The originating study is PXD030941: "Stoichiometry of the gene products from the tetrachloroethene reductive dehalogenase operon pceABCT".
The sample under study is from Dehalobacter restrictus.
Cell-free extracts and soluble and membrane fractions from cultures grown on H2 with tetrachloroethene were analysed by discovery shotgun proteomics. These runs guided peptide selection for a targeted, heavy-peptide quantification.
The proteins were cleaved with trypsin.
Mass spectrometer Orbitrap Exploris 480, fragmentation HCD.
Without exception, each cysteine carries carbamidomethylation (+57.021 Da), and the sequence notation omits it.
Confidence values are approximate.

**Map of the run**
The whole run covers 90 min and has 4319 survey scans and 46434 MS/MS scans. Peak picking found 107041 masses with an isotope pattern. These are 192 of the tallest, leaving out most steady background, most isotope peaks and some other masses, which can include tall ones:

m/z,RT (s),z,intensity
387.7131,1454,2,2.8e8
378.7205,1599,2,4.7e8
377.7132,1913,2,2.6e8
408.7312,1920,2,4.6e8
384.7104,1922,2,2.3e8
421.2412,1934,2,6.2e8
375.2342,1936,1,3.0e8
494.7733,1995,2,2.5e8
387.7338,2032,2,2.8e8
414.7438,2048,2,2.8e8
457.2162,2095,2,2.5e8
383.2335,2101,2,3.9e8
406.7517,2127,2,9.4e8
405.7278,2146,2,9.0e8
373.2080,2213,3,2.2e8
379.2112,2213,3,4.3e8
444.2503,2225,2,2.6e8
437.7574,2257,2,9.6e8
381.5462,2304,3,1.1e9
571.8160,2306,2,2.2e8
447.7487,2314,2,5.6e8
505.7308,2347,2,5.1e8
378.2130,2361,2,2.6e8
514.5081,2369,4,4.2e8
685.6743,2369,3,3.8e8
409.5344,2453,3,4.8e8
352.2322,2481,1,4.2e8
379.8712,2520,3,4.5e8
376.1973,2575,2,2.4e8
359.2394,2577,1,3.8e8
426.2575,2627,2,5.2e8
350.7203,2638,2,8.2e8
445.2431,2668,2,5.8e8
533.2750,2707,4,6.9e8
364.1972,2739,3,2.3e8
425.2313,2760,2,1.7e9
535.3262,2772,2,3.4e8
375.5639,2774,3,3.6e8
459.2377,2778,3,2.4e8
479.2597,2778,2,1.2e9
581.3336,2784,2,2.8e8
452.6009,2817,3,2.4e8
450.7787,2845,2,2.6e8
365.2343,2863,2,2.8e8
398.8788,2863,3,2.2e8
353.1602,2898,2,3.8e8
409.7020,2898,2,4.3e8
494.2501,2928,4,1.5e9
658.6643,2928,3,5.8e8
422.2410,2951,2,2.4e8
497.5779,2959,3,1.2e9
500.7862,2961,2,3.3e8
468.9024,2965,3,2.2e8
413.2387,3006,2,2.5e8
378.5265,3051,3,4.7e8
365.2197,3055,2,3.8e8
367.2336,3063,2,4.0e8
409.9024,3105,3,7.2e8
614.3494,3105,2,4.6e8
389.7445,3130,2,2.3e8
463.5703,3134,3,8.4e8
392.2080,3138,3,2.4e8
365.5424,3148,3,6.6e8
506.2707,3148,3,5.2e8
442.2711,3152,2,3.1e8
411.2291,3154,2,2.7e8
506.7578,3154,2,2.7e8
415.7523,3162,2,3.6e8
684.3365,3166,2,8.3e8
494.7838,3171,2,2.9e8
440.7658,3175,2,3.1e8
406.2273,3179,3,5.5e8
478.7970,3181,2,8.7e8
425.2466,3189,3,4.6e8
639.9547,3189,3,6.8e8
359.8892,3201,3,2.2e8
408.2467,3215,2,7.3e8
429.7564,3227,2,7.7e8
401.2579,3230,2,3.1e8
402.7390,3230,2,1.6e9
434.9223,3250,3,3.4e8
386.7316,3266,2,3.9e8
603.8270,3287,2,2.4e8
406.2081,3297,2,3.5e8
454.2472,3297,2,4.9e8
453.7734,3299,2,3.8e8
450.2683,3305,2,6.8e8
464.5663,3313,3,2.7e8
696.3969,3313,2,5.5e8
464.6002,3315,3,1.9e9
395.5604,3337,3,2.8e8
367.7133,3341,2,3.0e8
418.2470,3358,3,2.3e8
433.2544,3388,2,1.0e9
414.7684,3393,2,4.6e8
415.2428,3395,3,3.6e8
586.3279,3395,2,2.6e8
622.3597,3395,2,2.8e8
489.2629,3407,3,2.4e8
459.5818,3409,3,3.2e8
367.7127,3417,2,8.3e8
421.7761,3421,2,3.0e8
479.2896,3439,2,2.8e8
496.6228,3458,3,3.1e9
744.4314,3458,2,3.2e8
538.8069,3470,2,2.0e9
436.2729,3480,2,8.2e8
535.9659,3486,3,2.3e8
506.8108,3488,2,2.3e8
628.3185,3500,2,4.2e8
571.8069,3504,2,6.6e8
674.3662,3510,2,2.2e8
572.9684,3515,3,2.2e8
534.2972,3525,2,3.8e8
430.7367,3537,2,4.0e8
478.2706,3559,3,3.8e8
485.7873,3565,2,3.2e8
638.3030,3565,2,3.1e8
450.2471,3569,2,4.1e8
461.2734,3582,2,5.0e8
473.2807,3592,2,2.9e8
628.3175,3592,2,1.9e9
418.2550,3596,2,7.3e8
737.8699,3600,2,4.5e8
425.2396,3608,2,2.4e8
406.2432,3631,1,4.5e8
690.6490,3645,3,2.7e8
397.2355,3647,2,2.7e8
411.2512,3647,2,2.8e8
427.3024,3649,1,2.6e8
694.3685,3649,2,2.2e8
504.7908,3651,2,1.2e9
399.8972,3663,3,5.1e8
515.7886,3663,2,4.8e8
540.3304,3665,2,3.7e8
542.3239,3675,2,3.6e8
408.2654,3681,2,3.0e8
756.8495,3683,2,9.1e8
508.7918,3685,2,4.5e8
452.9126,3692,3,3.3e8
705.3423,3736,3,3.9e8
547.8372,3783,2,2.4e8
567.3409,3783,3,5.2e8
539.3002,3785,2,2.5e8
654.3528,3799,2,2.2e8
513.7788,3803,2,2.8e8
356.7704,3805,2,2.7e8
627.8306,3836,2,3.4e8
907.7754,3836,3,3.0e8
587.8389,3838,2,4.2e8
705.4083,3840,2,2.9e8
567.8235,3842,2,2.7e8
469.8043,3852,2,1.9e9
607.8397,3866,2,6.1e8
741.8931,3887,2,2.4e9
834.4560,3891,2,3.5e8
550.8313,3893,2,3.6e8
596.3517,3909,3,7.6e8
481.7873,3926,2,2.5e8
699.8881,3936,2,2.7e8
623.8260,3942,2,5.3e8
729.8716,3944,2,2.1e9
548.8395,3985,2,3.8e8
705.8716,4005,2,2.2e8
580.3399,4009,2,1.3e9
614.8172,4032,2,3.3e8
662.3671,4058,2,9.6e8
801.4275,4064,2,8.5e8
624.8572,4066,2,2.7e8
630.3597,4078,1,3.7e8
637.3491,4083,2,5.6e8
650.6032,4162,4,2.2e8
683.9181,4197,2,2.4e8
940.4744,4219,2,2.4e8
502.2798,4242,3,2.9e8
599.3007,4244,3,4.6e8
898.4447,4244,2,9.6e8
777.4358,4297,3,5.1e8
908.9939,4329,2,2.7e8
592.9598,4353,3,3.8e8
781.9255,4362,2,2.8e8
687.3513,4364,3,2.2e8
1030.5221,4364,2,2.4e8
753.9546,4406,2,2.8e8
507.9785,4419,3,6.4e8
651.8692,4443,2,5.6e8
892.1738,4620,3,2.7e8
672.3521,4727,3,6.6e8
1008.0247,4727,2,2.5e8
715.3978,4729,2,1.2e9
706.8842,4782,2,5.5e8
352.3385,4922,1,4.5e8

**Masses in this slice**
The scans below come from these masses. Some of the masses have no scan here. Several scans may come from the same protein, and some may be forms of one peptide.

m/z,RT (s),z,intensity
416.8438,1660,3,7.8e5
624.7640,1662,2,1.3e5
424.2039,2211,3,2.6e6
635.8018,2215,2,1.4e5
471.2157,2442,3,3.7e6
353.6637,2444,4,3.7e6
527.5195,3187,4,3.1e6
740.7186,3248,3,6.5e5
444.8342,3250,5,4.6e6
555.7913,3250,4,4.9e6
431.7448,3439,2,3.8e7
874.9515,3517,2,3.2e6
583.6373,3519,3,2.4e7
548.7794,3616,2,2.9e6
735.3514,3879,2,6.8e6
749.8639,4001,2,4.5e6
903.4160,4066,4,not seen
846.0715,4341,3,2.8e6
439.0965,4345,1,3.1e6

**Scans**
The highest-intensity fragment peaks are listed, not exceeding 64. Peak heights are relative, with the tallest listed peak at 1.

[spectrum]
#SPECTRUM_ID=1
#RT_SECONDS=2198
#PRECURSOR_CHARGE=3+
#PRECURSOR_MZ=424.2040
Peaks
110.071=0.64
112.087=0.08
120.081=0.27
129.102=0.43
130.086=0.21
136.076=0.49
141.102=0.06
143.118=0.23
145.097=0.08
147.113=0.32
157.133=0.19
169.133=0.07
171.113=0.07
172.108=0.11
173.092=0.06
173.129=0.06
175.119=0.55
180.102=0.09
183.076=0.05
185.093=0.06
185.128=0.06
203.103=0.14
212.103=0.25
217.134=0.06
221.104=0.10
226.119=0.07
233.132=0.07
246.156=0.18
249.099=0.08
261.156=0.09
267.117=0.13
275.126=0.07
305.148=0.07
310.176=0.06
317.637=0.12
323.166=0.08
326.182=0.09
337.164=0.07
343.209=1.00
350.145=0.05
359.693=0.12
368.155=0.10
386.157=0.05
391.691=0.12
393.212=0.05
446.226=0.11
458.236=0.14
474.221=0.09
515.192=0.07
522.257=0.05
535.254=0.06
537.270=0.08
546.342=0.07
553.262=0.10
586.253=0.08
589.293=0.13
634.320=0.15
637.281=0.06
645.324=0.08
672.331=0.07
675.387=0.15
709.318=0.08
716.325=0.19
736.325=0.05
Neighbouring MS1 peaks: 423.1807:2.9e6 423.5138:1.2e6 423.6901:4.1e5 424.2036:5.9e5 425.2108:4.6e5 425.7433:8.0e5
Candidate peptides:
1) AQHHYPFENK, very strong
From: Isoleucine--tRNA ligase (ileS, A0A857DG91)
Marked peaks: [(110.071, "H immonium"), (120.081, "F immonium"), (129.102, "y1-H2O"), (130.086, "y1-NH3"), (136.076, "Y immonium"), (147.113, "y1"), (172.108, "a2"), (183.076, "b2-NH3"), (261.156, "y2"), (337.164, "b3"), (446.226, "a4"), (474.221, "b4"), (537.270, "y4"), (634.320, "y5"), (637.281, "b5"), (716.325, "b6-H2O")]

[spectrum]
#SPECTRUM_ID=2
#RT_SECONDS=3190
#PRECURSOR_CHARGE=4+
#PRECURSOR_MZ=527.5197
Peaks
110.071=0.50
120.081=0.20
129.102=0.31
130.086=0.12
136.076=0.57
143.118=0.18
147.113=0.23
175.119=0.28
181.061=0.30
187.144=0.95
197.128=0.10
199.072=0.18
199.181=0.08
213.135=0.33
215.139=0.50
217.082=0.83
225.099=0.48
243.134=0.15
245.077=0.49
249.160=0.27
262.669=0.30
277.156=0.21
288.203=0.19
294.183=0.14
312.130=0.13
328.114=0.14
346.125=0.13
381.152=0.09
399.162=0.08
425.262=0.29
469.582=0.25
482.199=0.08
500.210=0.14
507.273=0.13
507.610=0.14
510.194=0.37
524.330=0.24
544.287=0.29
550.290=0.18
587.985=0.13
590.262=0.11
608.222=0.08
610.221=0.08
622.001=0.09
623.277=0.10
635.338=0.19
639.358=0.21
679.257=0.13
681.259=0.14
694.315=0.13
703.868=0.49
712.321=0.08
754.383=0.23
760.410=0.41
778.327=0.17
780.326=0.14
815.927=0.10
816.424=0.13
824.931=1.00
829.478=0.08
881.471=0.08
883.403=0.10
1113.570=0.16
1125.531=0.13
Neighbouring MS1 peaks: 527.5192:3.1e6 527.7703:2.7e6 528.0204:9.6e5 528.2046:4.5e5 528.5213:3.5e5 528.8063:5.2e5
Candidate peptides:
1) DETIELHRPYVDDVHIR, very strong
From: Isoleucine--tRNA ligase (ileS, A0A857DG91)
Marked peaks: [(110.071, "H immonium"), (136.076, "Y immonium"), (175.119, "y1"), (187.144, "internal-TI-CO"), (197.128, "internal-TI-H2O"), (213.135, "y3++"), (215.139, "internal-TI"), (217.082, "a2"), (243.134, "internal-IE"), (245.077, "b2"), (262.669, "y4++"), (288.203, "y2"), (328.114, "b3-H2O"), (346.125, "b3"), (425.262, "y3"), (469.582, "y11+++"), (507.273, "y12+++"), (507.610, "y12+++ iso1"), (524.330, "y4"), (550.290, "y13+++"), (587.985, "y14+++"), (635.338, "y10++"), (639.358, "y5"), (703.868, "y11++"), (754.383, "y6"), (760.410, "y12++"), (815.927, "y13-H2O++"), (816.424, "y13-NH3++"), (824.931, "y13++"), (881.471, "y14++"), (1113.570, "y9")]

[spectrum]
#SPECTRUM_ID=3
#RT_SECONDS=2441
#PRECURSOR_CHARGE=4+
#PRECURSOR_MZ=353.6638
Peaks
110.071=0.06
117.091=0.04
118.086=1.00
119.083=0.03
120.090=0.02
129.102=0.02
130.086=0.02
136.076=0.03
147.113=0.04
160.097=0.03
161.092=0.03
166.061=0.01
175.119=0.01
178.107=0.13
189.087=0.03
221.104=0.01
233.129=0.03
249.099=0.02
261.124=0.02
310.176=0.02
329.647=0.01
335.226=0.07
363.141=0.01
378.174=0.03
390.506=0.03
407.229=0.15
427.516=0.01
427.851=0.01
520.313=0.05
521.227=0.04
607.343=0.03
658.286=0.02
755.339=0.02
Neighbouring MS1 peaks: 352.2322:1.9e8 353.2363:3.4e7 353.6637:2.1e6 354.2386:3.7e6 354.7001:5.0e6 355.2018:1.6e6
Candidate peptides:
1) LEHNYPHCWR, strong
From: Isoleucine--tRNA ligase (ileS, A0A857DG91)
Marked peaks: [(110.071, "H immonium"), (136.076, "Y immonium"), (175.119, "y1"), (329.647, "y4++"), (378.174, "y5++"), (390.506, "y8+++"), (521.227, "y3"), (658.286, "y4"), (755.339, "y5")]

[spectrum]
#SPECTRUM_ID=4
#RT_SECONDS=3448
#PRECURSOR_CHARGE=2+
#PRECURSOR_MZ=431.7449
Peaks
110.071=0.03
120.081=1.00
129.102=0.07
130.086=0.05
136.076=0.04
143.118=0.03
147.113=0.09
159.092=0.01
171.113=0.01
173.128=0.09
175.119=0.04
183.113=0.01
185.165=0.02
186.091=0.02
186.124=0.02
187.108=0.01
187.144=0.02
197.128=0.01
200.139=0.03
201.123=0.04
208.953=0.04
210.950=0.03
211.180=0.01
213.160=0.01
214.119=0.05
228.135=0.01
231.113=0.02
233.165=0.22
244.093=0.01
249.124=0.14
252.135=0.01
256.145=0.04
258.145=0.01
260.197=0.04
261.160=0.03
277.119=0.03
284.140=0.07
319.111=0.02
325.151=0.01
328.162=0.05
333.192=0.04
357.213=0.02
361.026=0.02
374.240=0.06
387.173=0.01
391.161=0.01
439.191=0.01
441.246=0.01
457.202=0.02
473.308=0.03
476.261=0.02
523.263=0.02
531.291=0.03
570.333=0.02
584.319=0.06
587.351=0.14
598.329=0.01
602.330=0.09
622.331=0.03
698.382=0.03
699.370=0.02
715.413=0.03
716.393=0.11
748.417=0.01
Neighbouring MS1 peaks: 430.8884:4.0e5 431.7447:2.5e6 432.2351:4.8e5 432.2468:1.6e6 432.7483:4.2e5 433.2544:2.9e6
Candidate peptides:
1) FIATPWK, moderate
From: Isoleucine--tRNA ligase (ileS, A0A857DG91), if the peptide is right
Marked peaks: [(120.081, "F immonium"), (129.102, "y1-H2O"), (130.086, "y1-NH3"), (147.113, "y1"), (159.092, "W immonium"), (233.165, "a2"), (256.145, "internal-PW-CO"), (261.160, "b2"), (284.140, "internal-PW"), (333.192, "y2"), (531.291, "y4"), (584.319, "y5-H2O"), (602.330, "y5"), (698.382, "y6-NH3"), (715.413, "y6")]

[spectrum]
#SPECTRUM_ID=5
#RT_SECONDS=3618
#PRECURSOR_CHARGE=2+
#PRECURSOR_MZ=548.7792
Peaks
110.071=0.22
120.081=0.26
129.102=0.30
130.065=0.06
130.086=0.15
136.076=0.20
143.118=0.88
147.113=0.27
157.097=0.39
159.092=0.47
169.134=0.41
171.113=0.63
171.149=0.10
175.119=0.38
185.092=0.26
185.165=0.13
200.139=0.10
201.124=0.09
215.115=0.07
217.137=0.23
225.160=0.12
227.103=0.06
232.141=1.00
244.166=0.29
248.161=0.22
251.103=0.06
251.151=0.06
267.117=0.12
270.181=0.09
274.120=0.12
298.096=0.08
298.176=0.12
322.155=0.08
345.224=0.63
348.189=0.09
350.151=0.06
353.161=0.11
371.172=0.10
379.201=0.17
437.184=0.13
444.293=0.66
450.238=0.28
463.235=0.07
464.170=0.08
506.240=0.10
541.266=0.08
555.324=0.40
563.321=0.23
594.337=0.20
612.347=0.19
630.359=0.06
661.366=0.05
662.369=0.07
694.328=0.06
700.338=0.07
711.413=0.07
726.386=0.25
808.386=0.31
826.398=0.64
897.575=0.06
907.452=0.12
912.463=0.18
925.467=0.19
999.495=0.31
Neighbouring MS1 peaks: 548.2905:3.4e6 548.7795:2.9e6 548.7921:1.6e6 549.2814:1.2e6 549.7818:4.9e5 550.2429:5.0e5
Candidate peptides:
1) PSWYIAMTK, very strong
From: Isoleucine--tRNA ligase (ileS, A0A857DG91)
Marked peaks: [(129.102, "y1-H2O"), (130.086, "y1-NH3"), (136.076, "Y immonium"), (147.113, "y1"), (157.097, "a2"), (159.092, "W immonium"), (185.092, "b2"), (248.161, "y2"), (348.189, "internal-YIA"), (353.161, "b3-H2O"), (371.172, "b3"), (379.201, "y3"), (437.184, "internal-SWY"), (450.238, "y4"), (463.235, "internal-WYI"), (563.321, "y5"), (700.338, "b6-H2O"), (726.386, "y6"), (912.463, "y7"), (999.495, "y8")]

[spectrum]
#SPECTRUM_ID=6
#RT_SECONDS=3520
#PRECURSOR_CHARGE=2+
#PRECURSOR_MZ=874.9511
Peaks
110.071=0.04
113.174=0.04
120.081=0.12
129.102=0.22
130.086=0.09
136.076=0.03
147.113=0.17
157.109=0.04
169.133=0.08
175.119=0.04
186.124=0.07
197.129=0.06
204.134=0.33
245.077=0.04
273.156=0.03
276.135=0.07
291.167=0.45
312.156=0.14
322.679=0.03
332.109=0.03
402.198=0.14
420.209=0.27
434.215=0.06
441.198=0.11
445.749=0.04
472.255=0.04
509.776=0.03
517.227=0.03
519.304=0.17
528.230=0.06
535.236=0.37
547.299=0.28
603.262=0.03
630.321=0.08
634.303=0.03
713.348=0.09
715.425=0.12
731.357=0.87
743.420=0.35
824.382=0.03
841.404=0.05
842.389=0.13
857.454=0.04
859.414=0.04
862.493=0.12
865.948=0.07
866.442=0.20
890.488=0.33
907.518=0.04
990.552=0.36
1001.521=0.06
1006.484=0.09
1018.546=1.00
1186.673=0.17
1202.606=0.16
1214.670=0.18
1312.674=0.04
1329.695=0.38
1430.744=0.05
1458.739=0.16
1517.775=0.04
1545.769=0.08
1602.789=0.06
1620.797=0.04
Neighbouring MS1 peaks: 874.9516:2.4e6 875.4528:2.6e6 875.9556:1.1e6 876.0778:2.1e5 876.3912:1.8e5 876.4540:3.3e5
Candidate peptides:
1) RYNLPVFQPVDESGK, very strong
From: Isoleucine--tRNA ligase (ileS, A0A857DG91)
Marked peaks: [(120.081, "F immonium"), (129.102, "y1-H2O"), (130.086, "y1-NH3"), (136.076, "Y immonium"), (147.113, "y1"), (169.133, "internal-PV-CO"), (186.124, "y2-H2O"), (197.129, "internal-PV"), (204.134, "y2"), (245.077, "internal-DE"), (273.156, "y3-H2O"), (276.135, "internal-FQ"), (291.167, "y3"), (312.156, "internal-PVD"), (332.109, "internal-DES"), (402.198, "y4-H2O"), (420.209, "y4"), (434.215, "b3"), (441.198, "internal-PVDE"), (445.749, "b7++"), (472.255, "internal-PVFQ"), (509.776, "b8++"), (517.227, "y5-H2O"), (519.304, "a4"), (528.230, "internal-PVDES"), (535.236, "y5"), (547.299, "b4"), (634.303, "y6"), (713.348, "y7-H2O"), (715.425, "a6"), (731.357, "y7"), (743.420, "b6"), (841.404, "y8-H2O"), (842.389, "y8-NH3"), (859.414, "y8"), (862.493, "a7"), (865.948, "precursor-H2O++"), (866.442, "precursor-NH3++"), (890.488, "b7"), (990.552, "a8"), (1001.521, "b8-NH3"), (1006.484, "y9"), (1018.546, "b8"), (1186.673, "a10"), (1202.606, "y11"), (1214.670, "b10"), (1312.674, "b11-NH3"), (1329.695, "b11"), (1430.744, "a12"), (1458.739, "b12"), (1517.775, "a13"), (1545.769, "b13"), (1602.789, "b14")]

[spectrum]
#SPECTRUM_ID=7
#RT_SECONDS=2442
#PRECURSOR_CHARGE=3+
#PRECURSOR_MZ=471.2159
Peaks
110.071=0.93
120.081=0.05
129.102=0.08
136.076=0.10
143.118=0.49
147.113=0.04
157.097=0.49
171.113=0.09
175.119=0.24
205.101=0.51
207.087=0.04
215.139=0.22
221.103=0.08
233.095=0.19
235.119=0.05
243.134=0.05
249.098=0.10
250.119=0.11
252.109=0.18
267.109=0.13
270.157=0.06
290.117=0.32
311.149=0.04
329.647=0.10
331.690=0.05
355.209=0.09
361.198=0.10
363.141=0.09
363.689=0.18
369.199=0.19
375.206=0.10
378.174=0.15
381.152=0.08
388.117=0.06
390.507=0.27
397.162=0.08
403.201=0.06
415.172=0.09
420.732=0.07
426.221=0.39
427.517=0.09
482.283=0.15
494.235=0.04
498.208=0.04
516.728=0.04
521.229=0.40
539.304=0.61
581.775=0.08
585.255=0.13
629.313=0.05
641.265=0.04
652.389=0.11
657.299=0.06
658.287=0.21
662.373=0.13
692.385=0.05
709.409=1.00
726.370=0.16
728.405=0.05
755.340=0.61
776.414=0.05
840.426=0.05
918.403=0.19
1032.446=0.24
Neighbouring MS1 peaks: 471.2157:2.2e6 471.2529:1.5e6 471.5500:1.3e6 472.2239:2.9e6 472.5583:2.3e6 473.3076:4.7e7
Same neutral mass as scan 3, at another charge and at about the same time. Shared peaks include scan 3's y1, y3, y4, y4++, y5, y5++ and y8+++.
Candidate peptides:
1) LEHNYPHCWR, very strong
From: Isoleucine--tRNA ligase (ileS, A0A857DG91)
Marked peaks: [(110.071, "H immonium"), (136.076, "Y immonium"), (175.119, "y1"), (215.139, "a2"), (243.134, "b2"), (329.647, "y4++"), (361.198, "y2"), (363.141, "internal-EHN-H2O"), (378.174, "y5++"), (381.152, "internal-EHN"), (390.507, "y8+++"), (415.172, "internal-HNY"), (494.235, "b4"), (516.728, "y7++"), (521.229, "y3"), (585.255, "y8++"), (641.265, "y4-NH3"), (657.299, "b5"), (658.287, "y4"), (755.340, "y5"), (918.403, "y6"), (1032.446, "y7")]
Likely co-fragmented peptide: TMGIIGHGR, 2+, precursor 471.25. Ions: b2 233.095, b3 290.117, y3 369.199, b4 403.201, y4 426.221, y5 539.304, y6 652.389, y7 709.409

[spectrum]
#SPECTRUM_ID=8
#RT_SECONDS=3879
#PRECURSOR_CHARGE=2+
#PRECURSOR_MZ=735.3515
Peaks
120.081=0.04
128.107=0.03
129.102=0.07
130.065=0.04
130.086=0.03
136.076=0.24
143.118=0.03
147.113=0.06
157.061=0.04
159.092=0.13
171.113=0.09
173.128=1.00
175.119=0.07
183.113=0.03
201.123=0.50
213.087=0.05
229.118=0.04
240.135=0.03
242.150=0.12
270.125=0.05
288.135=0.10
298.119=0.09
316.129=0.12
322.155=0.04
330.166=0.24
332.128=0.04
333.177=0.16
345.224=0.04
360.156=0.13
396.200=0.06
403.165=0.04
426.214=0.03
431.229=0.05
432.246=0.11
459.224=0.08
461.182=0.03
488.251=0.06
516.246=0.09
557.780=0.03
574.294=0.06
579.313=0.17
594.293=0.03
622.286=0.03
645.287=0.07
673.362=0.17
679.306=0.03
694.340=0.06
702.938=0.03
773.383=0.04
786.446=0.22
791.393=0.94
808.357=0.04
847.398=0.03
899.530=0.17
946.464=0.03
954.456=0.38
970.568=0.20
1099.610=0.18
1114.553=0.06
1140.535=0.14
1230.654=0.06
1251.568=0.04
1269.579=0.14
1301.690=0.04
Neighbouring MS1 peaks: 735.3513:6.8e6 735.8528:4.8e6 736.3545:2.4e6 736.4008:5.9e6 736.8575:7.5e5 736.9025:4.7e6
Candidate peptides:
1) TVEWYPDFVGEK, very strong
From: Isoleucine--tRNA ligase (ileS, A0A857DG91)
Marked peaks: [(120.081, "F immonium"), (129.102, "y1-H2O"), (130.086, "y1-NH3"), (136.076, "Y immonium"), (147.113, "y1"), (159.092, "W immonium"), (173.128, "a2"), (183.113, "b2-H2O"), (201.123, "b2"), (213.087, "internal-PD"), (229.118, "internal-VE"), (288.135, "internal-EW-CO"), (298.119, "internal-EW-H2O"), (316.129, "internal-EW"), (330.166, "b3"), (333.177, "y3"), (360.156, "internal-PDF"), (396.200, "y7++"), (432.246, "y4"), (459.224, "internal-PDFV"), (488.251, "a4"), (516.246, "b4"), (579.313, "y5"), (645.287, "internal-PDFVGE"), (679.306, "b5"), (694.340, "y6"), (773.383, "y7-H2O"), (791.393, "y7"), (954.456, "y8"), (1140.535, "y9"), (1251.568, "y10-H2O"), (1269.579, "y10")]

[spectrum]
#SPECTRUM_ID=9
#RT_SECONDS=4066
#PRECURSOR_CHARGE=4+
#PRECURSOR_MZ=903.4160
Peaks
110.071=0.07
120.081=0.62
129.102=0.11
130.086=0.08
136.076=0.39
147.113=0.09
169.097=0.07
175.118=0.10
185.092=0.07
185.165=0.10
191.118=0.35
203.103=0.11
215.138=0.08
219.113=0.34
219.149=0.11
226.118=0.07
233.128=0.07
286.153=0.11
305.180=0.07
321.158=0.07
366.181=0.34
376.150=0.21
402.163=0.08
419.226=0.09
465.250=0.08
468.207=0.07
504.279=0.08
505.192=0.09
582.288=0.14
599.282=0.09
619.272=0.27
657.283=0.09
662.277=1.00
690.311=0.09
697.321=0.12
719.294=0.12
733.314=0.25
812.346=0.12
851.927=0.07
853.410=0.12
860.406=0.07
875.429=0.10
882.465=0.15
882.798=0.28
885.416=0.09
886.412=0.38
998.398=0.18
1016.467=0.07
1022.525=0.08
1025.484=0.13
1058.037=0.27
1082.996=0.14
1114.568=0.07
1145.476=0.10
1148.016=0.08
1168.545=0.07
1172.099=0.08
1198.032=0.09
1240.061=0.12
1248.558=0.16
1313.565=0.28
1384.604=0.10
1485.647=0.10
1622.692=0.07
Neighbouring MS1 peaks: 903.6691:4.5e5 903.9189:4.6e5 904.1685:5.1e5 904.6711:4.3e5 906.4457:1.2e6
Candidate peptides:
1) AFFVTTADYVTTEDGTGIVHTAPAFGEDDYNTGK, very strong
From: Isoleucine--tRNA ligase (ileS, A0A857DG91)
Marked peaks: [(110.071, "H immonium"), (120.081, "F immonium"), (129.102, "y1-H2O"), (130.086, "y1-NH3"), (136.076, "Y immonium"), (147.113, "y1"), (169.097, "internal-AP"), (185.092, "internal-TT-H2O"), (191.118, "a2"), (203.103, "internal-TT"), (219.113, "b2"), (305.180, "y3"), (366.181, "b3"), (419.226, "y4"), (465.250, "b4"), (582.288, "y5"), (657.283, "y12++"), (697.321, "y6"), (812.346, "y7"), (853.410, "b8"), (998.398, "y9"), (1016.467, "b9"), (1025.484, "y20++"), (1082.996, "y21++"), (1145.476, "y10"), (1198.032, "y23++"), (1240.061, "y24-NH3++"), (1248.558, "y24++"), (1313.565, "y12"), (1384.604, "y13"), (1485.647, "y14"), (1622.692, "y15")]

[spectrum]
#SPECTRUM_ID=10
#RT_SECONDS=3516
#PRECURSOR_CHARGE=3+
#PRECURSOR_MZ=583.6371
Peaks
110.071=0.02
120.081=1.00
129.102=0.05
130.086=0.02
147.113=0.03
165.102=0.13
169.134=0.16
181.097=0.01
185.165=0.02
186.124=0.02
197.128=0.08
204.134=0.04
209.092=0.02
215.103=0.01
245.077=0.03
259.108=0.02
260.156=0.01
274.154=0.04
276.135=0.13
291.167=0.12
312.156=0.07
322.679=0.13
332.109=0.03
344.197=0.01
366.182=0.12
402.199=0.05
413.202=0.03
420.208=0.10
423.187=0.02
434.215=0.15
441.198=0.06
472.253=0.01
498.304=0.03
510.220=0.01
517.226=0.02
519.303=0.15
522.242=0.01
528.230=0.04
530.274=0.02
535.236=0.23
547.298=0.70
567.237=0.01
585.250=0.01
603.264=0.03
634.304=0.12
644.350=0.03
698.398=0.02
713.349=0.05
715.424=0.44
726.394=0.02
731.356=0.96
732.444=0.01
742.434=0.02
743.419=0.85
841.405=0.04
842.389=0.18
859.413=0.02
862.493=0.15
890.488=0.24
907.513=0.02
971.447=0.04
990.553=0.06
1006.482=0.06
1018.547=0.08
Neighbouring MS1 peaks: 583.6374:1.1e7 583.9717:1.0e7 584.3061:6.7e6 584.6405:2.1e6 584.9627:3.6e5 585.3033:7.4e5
Same neutral mass as scan 6, at another charge and at about the same time. The peaks in common include scan 6's y2, y3, y4, y5, y6, y7, y8 and y9.
Candidate peptides:
1) RYNLPVFQPVDESGK, very strong
From: Isoleucine--tRNA ligase (ileS, A0A857DG91)
Marked peaks: [(120.081, "F immonium"), (129.102, "y1-H2O"), (130.086, "y1-NH3"), (147.113, "y1"), (169.134, "internal-PV-CO"), (186.124, "y2-H2O"), (197.128, "internal-PV"), (204.134, "y2"), (215.103, "internal-VD"), (245.077, "internal-DE"), (274.154, "b4++"), (276.135, "internal-FQ"), (291.167, "y3"), (312.156, "internal-PVD"), (322.679, "b5++"), (332.109, "internal-DES"), (344.197, "internal-PVF"), (366.182, "y7++"), (402.199, "y4-H2O"), (420.208, "y4"), (434.215, "b3"), (441.198, "internal-PVDE"), (472.253, "internal-PVFQ"), (517.226, "y5-H2O"), (519.303, "a4"), (528.230, "internal-PVDES"), (530.274, "b4-NH3"), (535.236, "y5"), (547.298, "b4"), (585.250, "internal-PVDESG"), (634.304, "y6"), (644.350, "b5"), (713.349, "y7-H2O"), (715.424, "a6"), (726.394, "b6-NH3"), (731.356, "y7"), (743.419, "b6"), (841.405, "y8-H2O"), (842.389, "y8-NH3"), (859.413, "y8"), (862.493, "a7"), (890.488, "b7"), (990.553, "a8"), (1006.482, "y9"), (1018.547, "b8")]

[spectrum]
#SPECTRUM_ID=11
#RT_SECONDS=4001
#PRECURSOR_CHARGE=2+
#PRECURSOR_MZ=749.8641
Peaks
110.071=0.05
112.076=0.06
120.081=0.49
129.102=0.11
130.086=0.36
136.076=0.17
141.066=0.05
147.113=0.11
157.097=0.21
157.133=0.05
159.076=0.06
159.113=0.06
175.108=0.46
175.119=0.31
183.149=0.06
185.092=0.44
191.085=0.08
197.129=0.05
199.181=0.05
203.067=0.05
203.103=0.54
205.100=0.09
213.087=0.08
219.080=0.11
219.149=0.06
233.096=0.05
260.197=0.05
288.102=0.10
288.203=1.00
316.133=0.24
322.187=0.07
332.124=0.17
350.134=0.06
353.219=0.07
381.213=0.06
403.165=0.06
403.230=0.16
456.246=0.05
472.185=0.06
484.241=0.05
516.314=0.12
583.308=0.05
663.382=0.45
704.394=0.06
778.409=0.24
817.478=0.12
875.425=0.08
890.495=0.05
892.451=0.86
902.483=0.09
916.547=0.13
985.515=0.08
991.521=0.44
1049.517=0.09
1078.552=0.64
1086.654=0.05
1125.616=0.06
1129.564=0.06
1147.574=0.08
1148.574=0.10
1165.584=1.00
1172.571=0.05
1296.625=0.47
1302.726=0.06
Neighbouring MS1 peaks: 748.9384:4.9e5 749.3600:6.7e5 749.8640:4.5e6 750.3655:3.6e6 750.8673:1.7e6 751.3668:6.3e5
Candidate peptides:
1) DSFVM[Oxidation]DADLDIIK via the M+1 peak, moderate
From: Isoleucine--tRNA ligase (ileS, A0A857DG91), if the peptide is right
Marked peaks: [(120.081, "F immonium"), (129.102, "y1-H2O"), (130.086, "y1-NH3"), (147.113, "y1"), (203.067, "b2"), (260.197, "y2"), (332.124, "b3-H2O"), (350.134, "b3"), (902.483, "y8"), (985.515, "y9-CH4SO"), (1049.517, "y9")]

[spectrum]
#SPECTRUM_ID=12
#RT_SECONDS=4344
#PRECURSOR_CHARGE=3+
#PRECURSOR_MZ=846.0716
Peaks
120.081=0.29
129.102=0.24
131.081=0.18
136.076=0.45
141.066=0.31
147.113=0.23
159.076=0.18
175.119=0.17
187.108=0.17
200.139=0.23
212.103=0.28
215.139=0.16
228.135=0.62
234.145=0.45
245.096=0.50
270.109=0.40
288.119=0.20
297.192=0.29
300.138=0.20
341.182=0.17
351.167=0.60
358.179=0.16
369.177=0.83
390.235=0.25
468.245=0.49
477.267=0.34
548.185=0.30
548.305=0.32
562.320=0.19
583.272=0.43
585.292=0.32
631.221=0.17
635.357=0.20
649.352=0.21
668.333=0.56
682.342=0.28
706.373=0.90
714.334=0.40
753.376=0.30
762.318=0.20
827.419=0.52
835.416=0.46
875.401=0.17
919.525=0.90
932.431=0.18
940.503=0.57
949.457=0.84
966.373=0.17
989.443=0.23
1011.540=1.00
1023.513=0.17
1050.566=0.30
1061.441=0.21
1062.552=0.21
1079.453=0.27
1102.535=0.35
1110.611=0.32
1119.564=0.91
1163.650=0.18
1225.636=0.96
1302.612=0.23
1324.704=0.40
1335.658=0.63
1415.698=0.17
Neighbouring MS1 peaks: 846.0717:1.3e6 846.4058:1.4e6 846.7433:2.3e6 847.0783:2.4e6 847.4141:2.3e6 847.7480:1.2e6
Candidate peptides:
1) GTELEYMEYEQLMPFLTADKK, strong
From: Isoleucine--tRNA ligase (ileS, A0A857DG91)
Marked peaks: [(120.081, "F immonium"), (129.102, "y1-H2O"), (131.081, "a2"), (136.076, "Y immonium"), (141.066, "b2-H2O"), (147.113, "y1"), (159.076, "b2"), (187.108, "y3-NH3++"), (270.109, "b3-H2O"), (288.119, "b3"), (390.235, "y3"), (562.320, "y5"), (919.525, "y8"), (1050.566, "y9"), (1163.650, "y10")]
Likely co-fragmented peptide: VSM[Oxidation]PGMMDTILNLGLNEGTASGVSK, 3+, precursor 846.75. Ions: y2 234.145, y5 477.267, y6 548.305, y7 649.352, y8 706.373, y9 835.416, y10 949.457, b9 966.373, b10 1079.453, y12 1119.564

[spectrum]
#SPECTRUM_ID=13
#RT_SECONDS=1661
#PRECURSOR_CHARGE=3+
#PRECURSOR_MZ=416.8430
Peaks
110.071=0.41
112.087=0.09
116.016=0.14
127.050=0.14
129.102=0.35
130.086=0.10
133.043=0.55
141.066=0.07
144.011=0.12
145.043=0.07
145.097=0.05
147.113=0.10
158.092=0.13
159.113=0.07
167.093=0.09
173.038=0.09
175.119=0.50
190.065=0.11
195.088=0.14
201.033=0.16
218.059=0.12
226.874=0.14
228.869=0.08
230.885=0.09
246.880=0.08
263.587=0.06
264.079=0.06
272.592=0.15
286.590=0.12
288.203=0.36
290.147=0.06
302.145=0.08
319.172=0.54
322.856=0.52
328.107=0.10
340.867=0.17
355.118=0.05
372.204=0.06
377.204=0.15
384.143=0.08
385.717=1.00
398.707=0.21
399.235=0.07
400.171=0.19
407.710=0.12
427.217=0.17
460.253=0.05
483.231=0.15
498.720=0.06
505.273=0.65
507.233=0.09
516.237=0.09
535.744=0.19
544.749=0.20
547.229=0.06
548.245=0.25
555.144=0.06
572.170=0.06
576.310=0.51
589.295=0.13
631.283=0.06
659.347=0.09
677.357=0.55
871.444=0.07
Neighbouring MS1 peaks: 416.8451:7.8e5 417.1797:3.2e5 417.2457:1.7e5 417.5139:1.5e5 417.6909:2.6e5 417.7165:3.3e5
Candidate peptides:
1) CGCGHTASVGSR, strong
From: Isoleucine--tRNA ligase (ileS, A0A857DG91)
Marked peaks: [(110.071, "H immonium"), (112.087, "R-NH3 immonium"), (133.043, "a1"), (158.092, "y1-NH3"), (167.093, "internal-GH-CO"), (175.119, "y1"), (190.065, "a2"), (195.088, "internal-GH"), (218.059, "b2"), (286.590, "b5++"), (302.145, "y3-NH3"), (319.172, "y3"), (328.107, "b6-H2O++"), (355.118, "internal-CGH"), (398.707, "y8-H2O++"), (407.710, "y8++"), (427.217, "y9-H2O++"), (505.273, "y5"), (507.233, "y10-H2O++"), (516.237, "y10++"), (535.744, "y11-H2O++"), (544.749, "y11++"), (572.170, "b5"), (576.310, "y6"), (659.347, "y7-H2O"), (677.357, "y7"), (871.444, "y9")]

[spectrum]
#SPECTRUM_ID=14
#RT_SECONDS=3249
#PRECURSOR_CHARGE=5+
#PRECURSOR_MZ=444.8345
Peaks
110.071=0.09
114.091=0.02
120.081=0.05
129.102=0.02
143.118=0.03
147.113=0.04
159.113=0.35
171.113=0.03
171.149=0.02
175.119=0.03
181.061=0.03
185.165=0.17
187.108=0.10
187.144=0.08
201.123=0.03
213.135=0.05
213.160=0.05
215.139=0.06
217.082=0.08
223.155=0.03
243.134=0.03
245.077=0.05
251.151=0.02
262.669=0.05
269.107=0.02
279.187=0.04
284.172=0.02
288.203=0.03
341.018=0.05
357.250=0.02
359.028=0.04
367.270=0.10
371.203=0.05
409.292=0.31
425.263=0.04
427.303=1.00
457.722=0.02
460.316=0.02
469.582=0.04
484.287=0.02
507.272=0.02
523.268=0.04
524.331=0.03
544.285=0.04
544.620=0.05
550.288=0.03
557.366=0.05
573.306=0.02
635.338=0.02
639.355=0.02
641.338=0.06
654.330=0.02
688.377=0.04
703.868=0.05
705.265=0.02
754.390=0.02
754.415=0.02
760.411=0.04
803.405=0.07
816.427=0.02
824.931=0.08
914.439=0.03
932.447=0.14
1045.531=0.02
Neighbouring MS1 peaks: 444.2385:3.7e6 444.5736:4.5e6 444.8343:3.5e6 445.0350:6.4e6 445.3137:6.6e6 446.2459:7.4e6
Against scan 2, the neutral mass is about 113.09 Da heavier. Shared peaks include that scan's y6, y10++, y11++, y11+++, y12++, y12+++, y13++ and y13+++.
Candidate peptides:
1) IDETIELHRPYVDDVHIR, very strong
From: Isoleucine--tRNA ligase (ileS, A0A857DG91)
Marked peaks: [(110.071, "H immonium"), (175.119, "y1"), (201.123, "a2"), (213.135, "y3++"), (262.669, "y4++"), (288.203, "y2"), (425.263, "y3"), (469.582, "y11+++"), (507.272, "y12+++"), (524.331, "y4"), (550.288, "y13+++"), (635.338, "y10++"), (639.355, "y5"), (703.868, "y11++"), (754.390, "y6"), (760.411, "y12++"), (824.931, "y13++")]

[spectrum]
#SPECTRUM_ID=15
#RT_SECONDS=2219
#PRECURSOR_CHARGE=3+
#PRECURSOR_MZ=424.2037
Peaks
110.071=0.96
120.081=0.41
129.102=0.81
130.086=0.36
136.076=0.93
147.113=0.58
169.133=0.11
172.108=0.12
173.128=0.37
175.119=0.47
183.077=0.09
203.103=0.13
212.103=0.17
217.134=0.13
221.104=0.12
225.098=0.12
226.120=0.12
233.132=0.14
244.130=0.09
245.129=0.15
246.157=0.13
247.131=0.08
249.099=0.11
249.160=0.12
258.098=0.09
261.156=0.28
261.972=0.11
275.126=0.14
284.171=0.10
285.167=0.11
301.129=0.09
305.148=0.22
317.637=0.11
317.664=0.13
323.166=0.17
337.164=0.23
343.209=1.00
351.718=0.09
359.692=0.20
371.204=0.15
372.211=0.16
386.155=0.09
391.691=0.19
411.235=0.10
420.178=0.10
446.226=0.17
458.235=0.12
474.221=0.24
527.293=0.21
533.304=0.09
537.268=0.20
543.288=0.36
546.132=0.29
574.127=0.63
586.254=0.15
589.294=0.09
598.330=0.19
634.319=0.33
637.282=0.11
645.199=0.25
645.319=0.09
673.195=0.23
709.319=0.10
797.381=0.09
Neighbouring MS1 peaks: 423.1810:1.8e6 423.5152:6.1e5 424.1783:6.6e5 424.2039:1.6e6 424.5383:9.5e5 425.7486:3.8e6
Same precursor as scan 1 and at about the same time. Recurring here: that scan's b3, b4, b5, y1, y2, y4 and y5.
Candidate peptides:
1) AQHHYPFENK, very strong
From: Isoleucine--tRNA ligase (ileS, A0A857DG91)
Marked peaks: [(110.071, "H immonium"), (120.081, "F immonium"), (129.102, "y1-H2O"), (130.086, "y1-NH3"), (136.076, "Y immonium"), (147.113, "y1"), (172.108, "a2"), (183.077, "b2-NH3"), (244.130, "y2-NH3"), (261.156, "y2"), (317.664, "y5++"), (337.164, "b3"), (446.226, "a4"), (474.221, "b4"), (537.268, "y4"), (634.319, "y5"), (637.282, "b5"), (797.381, "y6")]

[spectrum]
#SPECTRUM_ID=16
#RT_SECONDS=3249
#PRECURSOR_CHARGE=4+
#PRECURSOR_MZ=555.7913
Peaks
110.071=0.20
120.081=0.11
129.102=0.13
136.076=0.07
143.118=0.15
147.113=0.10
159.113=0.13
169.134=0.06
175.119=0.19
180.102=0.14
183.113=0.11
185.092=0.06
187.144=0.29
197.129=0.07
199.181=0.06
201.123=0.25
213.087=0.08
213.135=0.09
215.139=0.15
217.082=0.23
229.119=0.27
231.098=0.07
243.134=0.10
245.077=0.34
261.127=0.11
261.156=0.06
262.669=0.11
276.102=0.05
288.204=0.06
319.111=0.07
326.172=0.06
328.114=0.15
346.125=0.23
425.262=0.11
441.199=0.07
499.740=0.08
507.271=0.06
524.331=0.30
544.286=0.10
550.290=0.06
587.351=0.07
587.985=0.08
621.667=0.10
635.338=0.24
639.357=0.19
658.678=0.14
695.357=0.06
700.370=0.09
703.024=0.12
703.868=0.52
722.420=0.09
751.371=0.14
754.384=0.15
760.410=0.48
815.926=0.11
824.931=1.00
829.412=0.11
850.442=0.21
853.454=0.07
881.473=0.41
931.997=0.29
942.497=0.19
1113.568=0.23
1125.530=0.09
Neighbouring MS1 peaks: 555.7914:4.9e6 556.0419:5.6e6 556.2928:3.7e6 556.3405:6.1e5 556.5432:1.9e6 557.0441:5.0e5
Same neutral mass as scan 14, at another charge and at about the same time. Shared peaks include scan 14's y5, y6, y10++, y11++, y12++, y12+++, y13++ and y13+++.
Candidate peptides:
1) IDETIELHRPYVDDVHIR, very strong
From: Isoleucine--tRNA ligase (ileS, A0A857DG91)
Marked peaks: [(110.071, "H immonium"), (136.076, "Y immonium"), (175.119, "y1"), (187.144, "internal-TI-CO"), (197.129, "internal-TI-H2O"), (201.123, "a2"), (213.087, "internal-ET-H2O"), (213.135, "y3++"), (215.139, "internal-TI"), (217.082, "internal-DE-CO"), (229.119, "b2"), (231.098, "internal-ET"), (243.134, "internal-IE"), (245.077, "internal-DE"), (262.669, "y4++"), (288.204, "y2"), (328.114, "internal-DET-H2O"), (346.125, "internal-DET"), (425.262, "y3"), (441.199, "b4-H2O"), (507.271, "y12+++"), (524.331, "y4"), (550.290, "y13+++"), (587.985, "y14+++"), (621.667, "y15+++"), (635.338, "y10++"), (639.357, "y5"), (695.357, "y11-NH3++"), (703.024, "y17+++"), (703.868, "y11++"), (754.384, "y6"), (760.410, "y12++"), (815.926, "y13-H2O++"), (824.931, "y13++"), (853.454, "y7"), (881.473, "y14++"), (931.997, "y15++"), (1113.568, "y9")]

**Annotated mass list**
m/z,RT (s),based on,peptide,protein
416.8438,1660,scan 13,CGCGHTASVGSR,ileS
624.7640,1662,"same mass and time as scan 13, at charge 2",CGCGHTASVGSR,ileS
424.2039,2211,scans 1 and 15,AQHHYPFENK,ileS
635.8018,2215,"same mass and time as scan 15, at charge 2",AQHHYPFENK,ileS
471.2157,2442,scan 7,LEHNYPHCWR,ileS
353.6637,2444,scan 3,LEHNYPHCWR,ileS
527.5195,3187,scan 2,DETIELHRPYVDDVHIR,ileS
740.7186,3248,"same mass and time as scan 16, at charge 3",IDETIELHRPYVDDVHIR,ileS
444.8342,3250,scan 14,IDETIELHRPYVDDVHIR,ileS
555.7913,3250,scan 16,IDETIELHRPYVDDVHIR,ileS
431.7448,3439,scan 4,FIATPWK (uncertain),"ileS, if the peptide is right"
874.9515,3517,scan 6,RYNLPVFQPVDESGK,ileS
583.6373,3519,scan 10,RYNLPVFQPVDESGK,ileS
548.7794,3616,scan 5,PSWYIAMTK,ileS
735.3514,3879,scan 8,TVEWYPDFVGEK,ileS
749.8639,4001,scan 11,DSFVM[Oxidation]DADLDIIK via the M+1 peak (uncertain),"ileS, if the peptide is right"
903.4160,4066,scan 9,AFFVTTADYVTTEDGTGIVHTAPAFGEDDYNTGK,ileS
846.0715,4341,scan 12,GTELEYMEYEQLMPFLTADKK,ileS
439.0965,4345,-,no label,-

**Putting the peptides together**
- Scans 1, 2, 3, 5, 6, 7, 8, 9, 10, 12, 13, 14, 15 and 16: 10 peptides of Isoleucine--tRNA ligase (ileS, A0A857DG91). These scans cover residues 277-346, 380-389, 400-408, 419-430, 459-470, 481-498 and 525-534 of its 1033 residues. Scans 4 and 11 may belong here too.